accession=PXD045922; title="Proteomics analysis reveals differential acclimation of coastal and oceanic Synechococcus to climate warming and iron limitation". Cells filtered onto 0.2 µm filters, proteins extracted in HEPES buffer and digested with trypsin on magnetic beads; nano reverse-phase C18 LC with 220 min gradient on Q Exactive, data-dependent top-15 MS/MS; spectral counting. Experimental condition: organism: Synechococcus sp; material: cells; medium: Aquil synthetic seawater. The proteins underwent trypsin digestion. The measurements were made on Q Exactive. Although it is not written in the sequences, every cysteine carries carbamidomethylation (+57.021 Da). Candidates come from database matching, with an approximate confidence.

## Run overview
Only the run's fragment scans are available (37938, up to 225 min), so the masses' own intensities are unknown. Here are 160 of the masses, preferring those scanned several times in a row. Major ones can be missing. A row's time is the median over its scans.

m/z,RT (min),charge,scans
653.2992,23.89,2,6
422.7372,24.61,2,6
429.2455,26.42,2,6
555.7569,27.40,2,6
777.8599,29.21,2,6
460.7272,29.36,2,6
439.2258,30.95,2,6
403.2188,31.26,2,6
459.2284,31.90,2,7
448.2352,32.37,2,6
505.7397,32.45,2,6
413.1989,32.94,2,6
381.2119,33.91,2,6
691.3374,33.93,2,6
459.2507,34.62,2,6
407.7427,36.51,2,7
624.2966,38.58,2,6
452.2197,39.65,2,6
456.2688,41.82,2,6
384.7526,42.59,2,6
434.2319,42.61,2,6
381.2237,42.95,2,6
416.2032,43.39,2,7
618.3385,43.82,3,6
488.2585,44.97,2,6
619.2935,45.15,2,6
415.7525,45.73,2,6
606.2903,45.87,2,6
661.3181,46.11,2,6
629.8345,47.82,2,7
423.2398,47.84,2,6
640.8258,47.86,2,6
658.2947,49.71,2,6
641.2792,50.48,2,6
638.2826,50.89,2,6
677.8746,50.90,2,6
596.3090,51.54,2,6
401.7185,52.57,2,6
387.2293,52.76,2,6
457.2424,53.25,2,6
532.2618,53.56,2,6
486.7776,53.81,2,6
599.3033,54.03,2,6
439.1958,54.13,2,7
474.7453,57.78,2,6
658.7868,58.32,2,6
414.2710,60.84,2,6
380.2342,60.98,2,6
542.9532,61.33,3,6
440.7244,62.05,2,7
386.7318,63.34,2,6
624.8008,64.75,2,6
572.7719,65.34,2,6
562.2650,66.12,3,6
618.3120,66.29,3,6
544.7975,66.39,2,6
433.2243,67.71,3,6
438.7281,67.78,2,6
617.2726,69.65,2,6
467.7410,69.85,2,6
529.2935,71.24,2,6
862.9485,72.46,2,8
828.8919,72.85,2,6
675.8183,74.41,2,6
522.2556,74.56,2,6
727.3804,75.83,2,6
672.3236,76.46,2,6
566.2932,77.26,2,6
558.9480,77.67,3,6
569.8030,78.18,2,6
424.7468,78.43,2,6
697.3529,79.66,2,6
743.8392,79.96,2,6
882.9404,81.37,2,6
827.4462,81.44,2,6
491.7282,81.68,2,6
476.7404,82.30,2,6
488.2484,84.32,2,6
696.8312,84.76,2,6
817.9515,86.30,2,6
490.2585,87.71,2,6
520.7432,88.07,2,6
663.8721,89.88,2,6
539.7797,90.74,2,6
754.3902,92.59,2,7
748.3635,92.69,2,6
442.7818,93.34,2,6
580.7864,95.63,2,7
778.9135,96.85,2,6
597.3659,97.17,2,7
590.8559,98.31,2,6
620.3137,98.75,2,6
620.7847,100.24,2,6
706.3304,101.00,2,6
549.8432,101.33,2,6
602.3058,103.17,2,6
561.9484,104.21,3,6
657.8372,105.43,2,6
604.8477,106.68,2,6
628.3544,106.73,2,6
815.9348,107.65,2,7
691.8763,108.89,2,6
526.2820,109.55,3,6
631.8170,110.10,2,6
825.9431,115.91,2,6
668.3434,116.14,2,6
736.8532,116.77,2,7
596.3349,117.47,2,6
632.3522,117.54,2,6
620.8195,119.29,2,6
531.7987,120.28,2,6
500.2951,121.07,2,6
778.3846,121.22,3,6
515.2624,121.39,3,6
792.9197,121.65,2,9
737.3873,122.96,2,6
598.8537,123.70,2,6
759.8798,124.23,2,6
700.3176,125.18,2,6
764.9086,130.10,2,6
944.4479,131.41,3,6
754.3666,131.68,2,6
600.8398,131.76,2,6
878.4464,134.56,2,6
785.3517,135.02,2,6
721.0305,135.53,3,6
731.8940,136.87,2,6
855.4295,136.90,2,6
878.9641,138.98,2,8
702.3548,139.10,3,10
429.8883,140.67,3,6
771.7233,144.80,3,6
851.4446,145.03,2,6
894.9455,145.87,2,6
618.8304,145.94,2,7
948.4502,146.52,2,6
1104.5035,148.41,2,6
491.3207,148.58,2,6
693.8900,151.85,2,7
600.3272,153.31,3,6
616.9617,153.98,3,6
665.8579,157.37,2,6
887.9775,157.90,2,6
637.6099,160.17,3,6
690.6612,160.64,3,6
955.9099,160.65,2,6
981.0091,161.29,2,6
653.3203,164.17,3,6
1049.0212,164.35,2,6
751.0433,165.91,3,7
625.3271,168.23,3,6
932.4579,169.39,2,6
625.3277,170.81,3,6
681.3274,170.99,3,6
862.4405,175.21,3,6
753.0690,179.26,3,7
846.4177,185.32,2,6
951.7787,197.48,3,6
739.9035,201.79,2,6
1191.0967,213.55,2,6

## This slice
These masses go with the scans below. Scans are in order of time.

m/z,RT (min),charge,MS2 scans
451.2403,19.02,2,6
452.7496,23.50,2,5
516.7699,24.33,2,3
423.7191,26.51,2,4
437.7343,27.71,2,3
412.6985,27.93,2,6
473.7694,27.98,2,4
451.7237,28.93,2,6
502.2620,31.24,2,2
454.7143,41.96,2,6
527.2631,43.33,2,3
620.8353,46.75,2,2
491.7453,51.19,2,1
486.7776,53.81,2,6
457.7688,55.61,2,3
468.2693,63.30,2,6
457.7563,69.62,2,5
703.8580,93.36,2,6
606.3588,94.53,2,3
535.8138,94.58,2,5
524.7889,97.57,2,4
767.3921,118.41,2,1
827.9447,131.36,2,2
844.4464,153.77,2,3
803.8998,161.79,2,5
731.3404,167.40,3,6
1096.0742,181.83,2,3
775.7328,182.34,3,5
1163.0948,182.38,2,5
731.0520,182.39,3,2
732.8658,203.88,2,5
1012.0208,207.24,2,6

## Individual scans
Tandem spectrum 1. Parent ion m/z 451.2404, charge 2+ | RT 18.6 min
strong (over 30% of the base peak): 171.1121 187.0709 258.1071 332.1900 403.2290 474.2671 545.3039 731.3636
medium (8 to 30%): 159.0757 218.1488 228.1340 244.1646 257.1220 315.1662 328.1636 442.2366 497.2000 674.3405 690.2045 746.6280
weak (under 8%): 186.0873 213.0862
Putative peptide: GLGEAAANAK (0.99)
Annotation:
- 218.1488: y2
- 332.1900: y3
- 403.2290: y4
- 474.2671: y5
- 545.3039: y6
- 674.3405: y7
- 731.3636: y8
- 171.1121: b2
- 228.1340: b3
- 315.1662: y3-NH3
- 442.2366: parent-H2O(2+)
- 159.0757: int(GE-CO)
- 186.0873: int(AN)
- 187.0709: int(GE)
- 257.1220: int(AAN)
- 258.1071: int(GEA)

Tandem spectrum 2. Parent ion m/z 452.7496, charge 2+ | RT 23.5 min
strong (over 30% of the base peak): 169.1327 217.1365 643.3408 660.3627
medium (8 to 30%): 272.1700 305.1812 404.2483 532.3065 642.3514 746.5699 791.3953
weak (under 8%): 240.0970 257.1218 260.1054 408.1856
Putative peptide: LMQQVASK (0.99)
Annotation:
- 305.1812: y3
- 404.2483: y4
- 532.3065: y5
- 660.3627: y6
- 791.3953: y7
- 642.3514: y6-H2O
- 643.3408: y6-NH3
- 217.1365: a2
- 257.1218: int(QQ)
- 260.1054: int(MQ)

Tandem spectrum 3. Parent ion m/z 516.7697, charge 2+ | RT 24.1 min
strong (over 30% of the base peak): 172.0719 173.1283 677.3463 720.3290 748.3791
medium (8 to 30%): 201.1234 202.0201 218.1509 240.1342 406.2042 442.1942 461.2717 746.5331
Putative peptide: GNLASEGSVAK (0.99)
Annotation:
- 218.1509: y2
- 461.2717: y5
- 677.3463: y7
- 748.3791: y8
- 172.0719: b2
- 201.1234: y2-NH3

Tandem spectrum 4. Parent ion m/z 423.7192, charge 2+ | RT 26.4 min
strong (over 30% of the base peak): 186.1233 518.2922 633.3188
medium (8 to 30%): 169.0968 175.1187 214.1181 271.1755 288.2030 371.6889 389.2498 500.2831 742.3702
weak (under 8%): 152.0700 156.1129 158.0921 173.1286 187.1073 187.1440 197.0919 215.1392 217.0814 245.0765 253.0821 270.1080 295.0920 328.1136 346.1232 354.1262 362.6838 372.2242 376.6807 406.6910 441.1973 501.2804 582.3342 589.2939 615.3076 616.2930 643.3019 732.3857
Putative peptide: NVDETLR (0.99)
Annotation:
- 175.1187: y1
- 288.2030: y2
- 389.2498: y3
- 518.2922: y4
- 633.3188: y5
- 732.3857: y6
- 214.1181: b2
- 158.0921: y1-NH3
- 271.1755: y2-NH3
- 372.2242: y3-NH3
- 500.2831: y4-H2O
- 615.3076: y5-H2O
- 616.2930: y5-NH3
- 197.0919: b2-NH3
- 186.1233: a2
- 187.1440: int(TL-CO)
- 215.1392: int(TL)
- 217.0814: int(DE-CO)
- 245.0765: int(DE)
- 328.1136: int(DET-H2O)
- 346.1232: int(DET)

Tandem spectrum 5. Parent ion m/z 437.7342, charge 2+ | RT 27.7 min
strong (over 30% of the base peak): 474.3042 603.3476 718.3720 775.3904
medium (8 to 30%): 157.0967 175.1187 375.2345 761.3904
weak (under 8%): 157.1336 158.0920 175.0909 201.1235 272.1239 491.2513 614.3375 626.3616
Putative peptide: VGDEVTVR (0.99)
Annotation:
- 175.1187: y1
- 375.2345: y3
- 474.3042: y4
- 603.3476: y5
- 718.3720: y6
- 775.3904: y7
- 157.0967: b2
- 272.1239: b3
- 158.0920: y1-NH3
- 201.1235: int(VT)

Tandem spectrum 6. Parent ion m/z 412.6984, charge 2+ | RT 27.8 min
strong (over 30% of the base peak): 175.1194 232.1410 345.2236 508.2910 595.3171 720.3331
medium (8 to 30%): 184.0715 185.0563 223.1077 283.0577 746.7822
Putative peptide: NDSYLGR (0.99)
Annotation:
- 175.1194: y1
- 232.1410: y2
- 345.2236: y3
- 508.2910: y4
- 595.3171: y5

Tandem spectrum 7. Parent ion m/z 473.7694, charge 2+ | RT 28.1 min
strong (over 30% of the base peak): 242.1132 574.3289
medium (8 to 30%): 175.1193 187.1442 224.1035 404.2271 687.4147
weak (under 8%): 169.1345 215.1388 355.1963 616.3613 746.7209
Putative peptide: ASTIVASAAR (0.90)
Annotation:
- 175.1193: y1
- 404.2271: y4
- 574.3289: y6
- 687.4147: y7
- 242.1132: b3-H2O
- 355.1963: b4-H2O
- 187.1442: int(TI-CO)
- 215.1388: int(TI)

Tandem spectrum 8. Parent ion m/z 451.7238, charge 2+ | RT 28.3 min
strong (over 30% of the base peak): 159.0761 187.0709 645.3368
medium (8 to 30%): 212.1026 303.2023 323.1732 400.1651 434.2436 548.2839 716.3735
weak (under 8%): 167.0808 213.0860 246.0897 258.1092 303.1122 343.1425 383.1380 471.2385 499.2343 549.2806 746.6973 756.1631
Putative peptide: DAAPNMGVK (0.99)
Annotation:
- 303.2023: y3
- 434.2436: y4
- 548.2839: y5
- 645.3368: y6
- 323.1732: y6(2+)
- 716.3735: y7
- 187.0709: b2
- 258.1092: b3
- 159.0761: a2
- 212.1026: int(PN)
- 246.0897: int(NM)
- 303.1122: int(NMG)
- 343.1425: int(PNM)
- 400.1651: int(PNMG)
- 499.2343: int(PNMGV)

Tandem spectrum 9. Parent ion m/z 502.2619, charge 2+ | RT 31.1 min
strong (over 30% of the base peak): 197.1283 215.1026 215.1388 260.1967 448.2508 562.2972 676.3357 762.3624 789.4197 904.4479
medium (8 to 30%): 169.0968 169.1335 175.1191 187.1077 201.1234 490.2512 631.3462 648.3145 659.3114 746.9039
Putative peptide: VDLNNSSVR (0.99)
Annotation:
- 175.1191: y1
- 448.2508: y4
- 562.2972: y5
- 676.3357: y6
- 789.4197: y7
- 904.4479: y8
- 215.1026: b2
- 659.3114: y6-NH3
- 187.1077: a2

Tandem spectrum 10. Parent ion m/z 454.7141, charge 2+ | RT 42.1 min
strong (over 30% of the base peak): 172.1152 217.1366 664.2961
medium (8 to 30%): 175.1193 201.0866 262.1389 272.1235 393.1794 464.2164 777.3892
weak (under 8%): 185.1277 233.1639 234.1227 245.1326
Putative peptide: MIAEAMDK (0.99)
Annotation:
- 262.1389: y2
- 393.1794: y3
- 464.2164: y4
- 664.2961: y6
- 245.1326: b2
- 217.1366: a2
- 185.1277: int(IA)
- 201.0866: int(AE)
- 272.1235: int(AEA)

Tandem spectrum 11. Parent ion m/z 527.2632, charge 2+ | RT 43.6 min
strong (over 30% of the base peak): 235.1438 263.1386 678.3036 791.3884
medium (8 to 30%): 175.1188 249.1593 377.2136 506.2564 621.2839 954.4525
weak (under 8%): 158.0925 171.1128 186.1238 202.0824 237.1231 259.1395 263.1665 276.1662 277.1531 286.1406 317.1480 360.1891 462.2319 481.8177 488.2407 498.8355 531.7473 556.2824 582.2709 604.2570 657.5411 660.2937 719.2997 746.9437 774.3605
Putative peptide: VYLGDETTR (0.99)
Annotation:
- 175.1188: y1
- 276.1662: y2
- 377.2136: y3
- 506.2564: y4
- 621.2839: y5
- 678.3036: y6
- 791.3884: y7
- 954.4525: y8
- 263.1386: b2
- 158.0925: y1-NH3
- 259.1395: y2-NH3
- 360.1891: y3-NH3
- 488.2407: y4-H2O
- 604.2570: y5-NH3
- 660.2937: y6-H2O
- 774.3605: y7-NH3
- 235.1438: a2
- 171.1128: int(LG)
- 249.1593: int(YL-CO)
- 277.1531: int(YL)
- 286.1406: int(LGD)

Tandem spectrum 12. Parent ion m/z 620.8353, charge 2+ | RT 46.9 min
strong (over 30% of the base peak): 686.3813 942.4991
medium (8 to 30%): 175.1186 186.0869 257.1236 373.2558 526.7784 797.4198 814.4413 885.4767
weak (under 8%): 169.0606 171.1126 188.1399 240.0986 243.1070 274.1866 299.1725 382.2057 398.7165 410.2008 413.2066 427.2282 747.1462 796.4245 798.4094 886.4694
Putative peptide: LGQGAQPTDVVR (0.99)
Annotation:
- 175.1186: y1
- 274.1866: y2
- 373.2558: y3
- 686.3813: y6
- 814.4413: y7
- 885.4767: y8
- 942.4991: y9
- 171.1126: b2
- 299.1725: b3
- 427.2282: b5
- 796.4245: y7-H2O
- 797.4198: y7-NH3
- 398.7165: y7-H2O(2+)
- 526.7784: y10-H2O(2+)
- 410.2008: b5-NH3
- 186.0869: int(GQ)
- 243.1070: int(GQG)
- 257.1236: int(QGA)

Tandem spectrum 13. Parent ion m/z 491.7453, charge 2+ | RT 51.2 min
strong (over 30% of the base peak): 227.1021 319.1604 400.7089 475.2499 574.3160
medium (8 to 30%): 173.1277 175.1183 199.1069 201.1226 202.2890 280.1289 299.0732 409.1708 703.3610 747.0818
Putative peptide: (-17.03)-QAPEVGVGDK (0.99)
Annotation:
- 319.1604: y3
- 475.2499: y5
- 574.3160: y6
- 703.3610: y7
- 400.7089: y8(2+)
- 280.1289: b3
- 409.1708: b4
- 199.1069: int(PE-CO)
- 227.1021: int(PE)

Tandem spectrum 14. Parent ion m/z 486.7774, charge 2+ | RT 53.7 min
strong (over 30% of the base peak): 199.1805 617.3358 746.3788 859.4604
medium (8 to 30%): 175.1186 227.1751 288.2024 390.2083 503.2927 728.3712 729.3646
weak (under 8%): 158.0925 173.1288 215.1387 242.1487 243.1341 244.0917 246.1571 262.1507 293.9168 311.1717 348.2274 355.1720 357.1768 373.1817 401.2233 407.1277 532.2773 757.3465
Putative peptide: ILENLQSR (0.99)
Annotation:
- 175.1186: y1
- 262.1507: y2
- 390.2083: y3
- 503.2927: y4
- 617.3358: y5
- 746.3788: y6
- 859.4604: y7
- 227.1751: b2
- 158.0925: y1-NH3
- 373.1817: y3-NH3
- 728.3712: y6-H2O
- 199.1805: a2
- 215.1387: int(LE-CO)
- 242.1487: int(LQ)
- 243.1341: int(LE)
- 244.0917: int(EN)
- 357.1768: int(LEN)

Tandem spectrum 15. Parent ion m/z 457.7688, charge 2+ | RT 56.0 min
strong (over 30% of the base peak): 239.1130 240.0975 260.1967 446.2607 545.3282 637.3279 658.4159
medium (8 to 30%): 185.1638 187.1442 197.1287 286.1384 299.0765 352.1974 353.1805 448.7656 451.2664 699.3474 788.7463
Putative peptide: QQIVGELK (0.99)
Annotation:
- 260.1967: y2
- 446.2607: y4
- 545.3282: y5
- 658.4159: y6
- 239.1130: b2-H2O
- 240.0975: b2-NH3
- 352.1974: b3-H2O
- 353.1805: b3-NH3
- 451.2664: b4-H2O
- 637.3279: b6-H2O
- 448.7656: parent-H2O(2+)
- 286.1384: int(VGE)

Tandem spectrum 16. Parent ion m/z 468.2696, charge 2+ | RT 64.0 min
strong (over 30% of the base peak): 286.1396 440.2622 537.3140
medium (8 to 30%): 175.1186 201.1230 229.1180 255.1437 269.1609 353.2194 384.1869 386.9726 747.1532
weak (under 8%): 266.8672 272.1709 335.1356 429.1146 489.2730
Putative peptide: LDGIPPAPR (0.99)
Annotation:
- 175.1186: y1
- 272.1709: y2
- 440.2622: y4
- 537.3140: y5
- 269.1609: y5(2+)
- 229.1180: b2
- 286.1396: b3
- 255.1437: y2-NH3
- 201.1230: a2

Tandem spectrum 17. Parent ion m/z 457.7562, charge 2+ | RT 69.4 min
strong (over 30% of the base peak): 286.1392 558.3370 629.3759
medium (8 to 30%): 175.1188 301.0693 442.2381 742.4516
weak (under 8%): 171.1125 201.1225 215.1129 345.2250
Putative peptide: GDLAVNIGR (0.99)
Annotation:
- 175.1188: y1
- 345.2250: y3
- 558.3370: y5
- 629.3759: y6
- 742.4516: y7
- 286.1392: b3
- 215.1129: y2-NH3
- 442.2381: y4-NH3
- 171.1125: int(AV)

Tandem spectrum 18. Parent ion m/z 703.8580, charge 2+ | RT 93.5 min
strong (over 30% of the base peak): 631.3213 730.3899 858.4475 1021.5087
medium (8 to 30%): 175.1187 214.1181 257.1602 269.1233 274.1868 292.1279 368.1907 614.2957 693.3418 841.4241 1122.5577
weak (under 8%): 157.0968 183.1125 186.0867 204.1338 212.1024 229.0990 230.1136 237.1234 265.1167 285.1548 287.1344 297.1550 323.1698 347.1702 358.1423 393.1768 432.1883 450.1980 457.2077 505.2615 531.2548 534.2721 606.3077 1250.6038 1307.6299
Putative peptide: VGGATYQVPMEVR (0.99)
Annotation:
- 175.1187: y1
- 274.1868: y2
- 534.2721: y4
- 631.3213: y5
- 730.3899: y6
- 858.4475: y7
- 1021.5087: y8
- 1122.5577: y9
- 1307.6299: y12
- 157.0968: b2
- 214.1181: b3
- 285.1548: b4
- 257.1602: y2-NH3
- 614.2957: y5-NH3
- 841.4241: y7-NH3
- 368.1907: b5-H2O
- 531.2548: b6-H2O
- 186.0867: int(GGA)
- 212.1024: int(GAT-H2O)
- 229.0990: int(PM)
- 230.1136: int(GAT)
- 237.1234: int(TY-CO)
- 265.1167: int(TY)
- 287.1344: int(GGAT)
- 292.1279: int(YQ)
- 358.1423: int(PME)
- 393.1768: int(TYQ)
- 457.2077: int(VPME)

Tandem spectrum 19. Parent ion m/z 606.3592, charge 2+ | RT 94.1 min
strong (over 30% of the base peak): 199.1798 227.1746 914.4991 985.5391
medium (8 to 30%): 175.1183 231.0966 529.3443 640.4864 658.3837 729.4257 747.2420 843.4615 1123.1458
Putative peptide: IIAANAEAIVAR (0.99)
Annotation:
- 175.1183: y1
- 529.3443: y5
- 658.3837: y6
- 729.4257: y7
- 843.4615: y8
- 914.4991: y9
- 985.5391: y10
- 227.1746: b2
- 199.1798: a2

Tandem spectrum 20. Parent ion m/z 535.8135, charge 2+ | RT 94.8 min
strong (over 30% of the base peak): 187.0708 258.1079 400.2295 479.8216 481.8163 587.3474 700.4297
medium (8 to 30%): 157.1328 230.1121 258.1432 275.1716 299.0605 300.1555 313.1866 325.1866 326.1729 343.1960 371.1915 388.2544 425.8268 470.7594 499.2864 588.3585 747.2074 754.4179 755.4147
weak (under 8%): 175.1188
Putative peptide: ADALIAQLQK (0.99)
Annotation:
- 275.1716: y2
- 388.2544: y3
- 587.3474: y5
- 700.4297: y6
- 187.0708: b2
- 258.1079: b3
- 371.1915: b4
- 258.1432: y2-NH3
- 499.2864: y4-NH3
- 230.1121: a3
- 343.1960: a4
- 300.1555: int(DAL)
- 313.1866: int(IAQ)

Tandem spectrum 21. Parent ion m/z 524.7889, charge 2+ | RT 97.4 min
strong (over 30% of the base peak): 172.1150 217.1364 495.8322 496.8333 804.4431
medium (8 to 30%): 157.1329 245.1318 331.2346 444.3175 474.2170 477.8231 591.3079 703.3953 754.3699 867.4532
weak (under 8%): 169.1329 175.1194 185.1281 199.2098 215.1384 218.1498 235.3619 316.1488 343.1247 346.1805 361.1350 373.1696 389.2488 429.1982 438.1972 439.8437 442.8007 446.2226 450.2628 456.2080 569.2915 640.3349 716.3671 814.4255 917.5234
Putative peptide: MLTSPSTLAK (0.70)
Annotation:
- 218.1498: y2
- 331.2346: y3
- 703.3953: y7
- 804.4431: y8
- 917.5234: y9
- 245.1318: b2
- 346.1805: b3
- 450.2628: y9-H2O(2+)
- 217.1364: a2
- 373.1696: int(TSPS)

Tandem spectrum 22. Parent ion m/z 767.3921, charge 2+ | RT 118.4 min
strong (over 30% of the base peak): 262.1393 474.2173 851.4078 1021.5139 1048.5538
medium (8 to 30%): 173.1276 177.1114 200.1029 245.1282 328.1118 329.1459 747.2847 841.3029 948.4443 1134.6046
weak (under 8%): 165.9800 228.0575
Putative peptide: AAGAELGITYLPDDK (0.90)
Annotation:
- 262.1393: y2
- 474.2173: y4
- 851.4078: y7
- 1021.5139: y9
- 1134.6046: y10
- 200.1029: b3
- 328.1118: int(PDD)
- 329.1459: int(AGAE)

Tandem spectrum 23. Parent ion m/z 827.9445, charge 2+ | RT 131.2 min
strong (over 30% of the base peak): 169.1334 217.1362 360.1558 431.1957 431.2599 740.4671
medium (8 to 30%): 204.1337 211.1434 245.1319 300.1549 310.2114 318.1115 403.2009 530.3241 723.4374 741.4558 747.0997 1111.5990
Putative peptide: LMDAIDAGQPLVLNGK (0.99)
Annotation:
- 204.1337: y2
- 431.2599: y4
- 530.3241: y5
- 740.4671: y7
- 1111.5990: y11
- 245.1319: b2
- 360.1558: b3
- 431.1957: b4
- 723.4374: y7-NH3
- 217.1362: a2
- 403.2009: a4
- 211.1434: int(PL)
- 300.1549: int(DAI)
- 310.2114: int(PLV)
- 318.1115: int(MDA)

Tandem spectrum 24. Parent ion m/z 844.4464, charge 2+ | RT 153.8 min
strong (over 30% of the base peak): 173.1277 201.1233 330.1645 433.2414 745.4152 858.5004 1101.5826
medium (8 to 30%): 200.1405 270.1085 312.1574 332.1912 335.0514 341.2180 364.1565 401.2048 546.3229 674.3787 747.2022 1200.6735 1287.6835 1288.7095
Putative peptide: SLEASVNELAQITGQK (0.99)
Annotation:
- 332.1912: y3
- 433.2414: y4
- 546.3229: y5
- 674.3787: y6
- 745.4152: y7
- 858.5004: y8
- 1101.5826: y10
- 1287.6835: y12
- 201.1233: b2
- 330.1645: b3
- 401.2048: b4
- 312.1574: b3-H2O
- 173.1277: a2

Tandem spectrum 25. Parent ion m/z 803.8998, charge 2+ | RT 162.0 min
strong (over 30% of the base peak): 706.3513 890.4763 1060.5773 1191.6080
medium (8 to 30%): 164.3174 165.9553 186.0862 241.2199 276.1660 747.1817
Putative peptide: ANETMGIALGMIETR (0.90)
Annotation:
- 276.1660: y2
- 706.3513: y6
- 890.4763: y8
- 1060.5773: y10
- 1191.6080: y11
- 186.0862: b2

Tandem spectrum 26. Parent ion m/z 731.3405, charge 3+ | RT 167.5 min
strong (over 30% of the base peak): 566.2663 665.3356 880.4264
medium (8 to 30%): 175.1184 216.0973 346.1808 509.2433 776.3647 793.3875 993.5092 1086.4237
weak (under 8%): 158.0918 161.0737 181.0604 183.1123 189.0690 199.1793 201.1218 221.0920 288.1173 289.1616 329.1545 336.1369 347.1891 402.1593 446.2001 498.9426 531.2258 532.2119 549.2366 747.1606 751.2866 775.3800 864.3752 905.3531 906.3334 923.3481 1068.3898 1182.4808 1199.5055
Putative peptide: no confident match

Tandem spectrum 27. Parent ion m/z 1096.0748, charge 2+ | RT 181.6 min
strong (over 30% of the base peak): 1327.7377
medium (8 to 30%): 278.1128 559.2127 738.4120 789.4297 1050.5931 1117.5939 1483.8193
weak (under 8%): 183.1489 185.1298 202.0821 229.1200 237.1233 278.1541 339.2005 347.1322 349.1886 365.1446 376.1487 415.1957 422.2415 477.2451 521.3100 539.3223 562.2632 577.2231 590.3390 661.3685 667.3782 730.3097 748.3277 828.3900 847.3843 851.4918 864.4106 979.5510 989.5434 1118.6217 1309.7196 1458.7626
Putative peptide: ETYNSLGVPIGATVQAIQAMK (0.99)
Annotation:
- 278.1541: y2
- 349.1886: y3
- 477.2451: y4
- 590.3390: y5
- 661.3685: y6
- 789.4297: y7
- 989.5434: y9
- 1117.5939: y11
- 1327.7377: y13
- 1483.8193: y15
- 864.4106: b8
- 1309.7196: y13-H2O
- 376.1487: b3-H2O
- 577.2231: b5-H2O
- 748.3277: b7-NH3
- 847.3843: b8-NH3
- 185.1298: int(AI)
- 202.0821: int(NS)
- 278.1128: int(YN)
- 339.2005: int(PIGA)
- 347.1322: int(YNS-H2O)
- 365.1446: int(YNS)

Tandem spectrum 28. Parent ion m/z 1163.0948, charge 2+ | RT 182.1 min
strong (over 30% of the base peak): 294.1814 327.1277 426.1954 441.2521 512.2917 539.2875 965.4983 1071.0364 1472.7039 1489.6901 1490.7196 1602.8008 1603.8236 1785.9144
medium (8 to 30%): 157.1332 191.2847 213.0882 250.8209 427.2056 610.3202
Putative peptide: ALPDGGVIINTLNGDQNVAFFK + a sodium ion in place of a proton (+21.982 Da) (site open) (0.40)
Annotation:
- 294.1814: y2
- 441.2521: y3
- 512.2917: y4
- 1489.6901: y13
- 1602.8008: y14
- 1071.0364: y20(2+)
- 610.3202: b7
- 1472.7039: y13-NH3
- 157.1332: a2
- 213.0882: int(PD)
- 327.1277: int(PDGG)
- 426.1954: int(PDGGV)

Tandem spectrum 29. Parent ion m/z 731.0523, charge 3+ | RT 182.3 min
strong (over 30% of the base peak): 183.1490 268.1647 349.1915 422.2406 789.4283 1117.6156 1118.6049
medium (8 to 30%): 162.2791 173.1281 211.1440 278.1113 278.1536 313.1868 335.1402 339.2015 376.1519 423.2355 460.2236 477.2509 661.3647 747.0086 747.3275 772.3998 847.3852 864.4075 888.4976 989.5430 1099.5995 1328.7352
Same neutral mass as scan 27, at another charge. The peaks in common include that scan's b8, y2, y3, y4, y6, y7, y9 and y11.
Putative peptide: ETYNSLGVPIGATVQAIQAMK (0.90)
Annotation:
- 278.1536: y2
- 349.1915: y3
- 477.2509: y4
- 661.3647: y6
- 789.4283: y7
- 888.4976: y8
- 989.5430: y9
- 1117.6156: y11
- 864.4075: b8
- 460.2236: y4-NH3
- 772.3998: y7-NH3
- 1099.5995: y11-H2O
- 376.1519: b3-H2O
- 747.3275: b7-H2O
- 847.3852: b8-NH3
- 183.1490: int(PI-CO)
- 211.1440: int(PI)
- 268.1647: int(PIG)
- 278.1113: int(YN)
- 313.1868: int(QAI)
- 339.2015: int(PIGA)

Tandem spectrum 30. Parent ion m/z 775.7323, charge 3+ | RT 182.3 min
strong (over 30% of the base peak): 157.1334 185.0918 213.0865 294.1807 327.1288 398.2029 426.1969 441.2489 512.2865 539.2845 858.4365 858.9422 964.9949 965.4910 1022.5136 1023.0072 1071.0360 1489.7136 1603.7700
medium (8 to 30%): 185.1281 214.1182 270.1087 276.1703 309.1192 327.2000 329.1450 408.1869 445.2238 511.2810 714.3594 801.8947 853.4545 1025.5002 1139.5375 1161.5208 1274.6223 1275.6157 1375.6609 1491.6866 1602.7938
Putative peptide: ALPDGGVIINTLNGDQNVAFFK with a sodium ion in place of a proton (+21.982 Da) (unlocalised) (0.90)
Annotation:
- 294.1807: y2
- 441.2489: y3
- 512.2865: y4
- 853.4545: y7
- 1161.5208: y10
- 1274.6223: y11
- 1375.6609: y12
- 1489.7136: y13
- 1602.7938: y14
- 801.8947: y14(2+)
- 858.4365: y15(2+)
- 964.9949: y18(2+)
- 1022.5136: y19(2+)
- 1071.0360: y20(2+)
- 714.3594: y20(3+)
- 185.1281: b2
- 276.1703: y2-H2O
- 157.1334: a2
- 185.0918: int(PD-CO)
- 213.0865: int(PD)
- 214.1182: int(NV)
- 270.1087: int(PDG)
- 327.1288: int(PDGG)
- 327.2000: int(GGVI)
- 329.1450: int(DGGV)
- 426.1969: int(PDGGV)
- 539.2845: int(PDGGVI)
- 858.9422: y15(2+) 13C
- 965.4910: y18(2+) 13C
- 1023.0072: y19(2+) 13C

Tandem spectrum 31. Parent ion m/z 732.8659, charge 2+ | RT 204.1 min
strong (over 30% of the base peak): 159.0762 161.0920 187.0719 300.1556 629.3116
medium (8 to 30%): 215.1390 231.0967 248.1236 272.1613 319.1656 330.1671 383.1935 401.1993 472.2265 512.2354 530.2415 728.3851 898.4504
Putative peptide: DAITEVVSTMVASAA (0.99)
Annotation:
- 161.0920: y2
- 248.1236: y3
- 319.1656: y4
- 187.0719: b2
- 300.1556: b3
- 401.1993: b4
- 530.2415: b5
- 629.3116: b6
- 728.3851: b7
- 383.1935: b4-H2O
- 512.2354: b5-H2O
- 898.4504: b9-H2O
- 159.0762: a2
- 272.1613: a3
- 215.1390: int(IT)
- 231.0967: int(TE)
- 330.1671: int(TEV)

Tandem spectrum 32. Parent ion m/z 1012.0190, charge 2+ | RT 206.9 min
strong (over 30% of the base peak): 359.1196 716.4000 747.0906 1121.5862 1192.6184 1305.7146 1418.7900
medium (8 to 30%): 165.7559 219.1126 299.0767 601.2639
Putative peptide: VDGDAFLLAEYIAQQLEK (0.90)
Annotation:
- 716.4000: y6
- 1121.5862: y9
- 1192.6184: y10
- 1305.7146: y11
- 1418.7900: y12
- 219.1126: int(AF)
- 359.1196: int(DGDA)

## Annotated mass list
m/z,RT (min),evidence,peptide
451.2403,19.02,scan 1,GLGEAAANAK
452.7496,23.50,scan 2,LMQQVASK
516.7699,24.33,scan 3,GNLASEGSVAK
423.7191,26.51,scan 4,NVDETLR
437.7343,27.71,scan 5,VGDEVTVR
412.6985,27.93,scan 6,NDSYLGR
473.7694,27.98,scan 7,ASTIVASAAR
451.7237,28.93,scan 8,DAAPNMGVK
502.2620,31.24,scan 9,VDLNNSSVR
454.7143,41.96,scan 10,MIAEAMDK
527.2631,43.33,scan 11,VYLGDETTR
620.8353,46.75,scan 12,LGQGAQPTDVVR
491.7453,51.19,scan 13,(-17.03)-QAPEVGVGDK
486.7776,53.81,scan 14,ILENLQSR
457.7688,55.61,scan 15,QQIVGELK
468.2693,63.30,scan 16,LDGIPPAPR
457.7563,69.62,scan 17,GDLAVNIGR
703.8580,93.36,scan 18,VGGATYQVPMEVR
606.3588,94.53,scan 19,IIAANAEAIVAR
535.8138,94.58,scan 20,ADALIAQLQK
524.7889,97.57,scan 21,MLTSPSTLAK (uncertain)
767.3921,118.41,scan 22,AAGAELGITYLPDDK
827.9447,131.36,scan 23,LMDAIDAGQPLVLNGK
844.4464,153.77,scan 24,SLEASVNELAQITGQK
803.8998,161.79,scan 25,ANETMGIALGMIETR
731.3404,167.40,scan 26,no label
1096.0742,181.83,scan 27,ETYNSLGVPIGATVQAIQAMK
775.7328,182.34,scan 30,"ALPDGGVIINTLNGDQNVAFFK and a sodium ion in place of a proton (+21.982 Da), position not fixed by the fragments"
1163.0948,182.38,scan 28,ALPDGGVIINTLNGDQNVAFFK with a sodium ion in place of a proton (+21.982 Da); the site is not settled (only a guess)
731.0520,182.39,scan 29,ETYNSLGVPIGATVQAIQAMK
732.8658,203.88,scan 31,DAITEVVSTMVASAA
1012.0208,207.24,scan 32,VDGDAFLLAEYIAQQLEK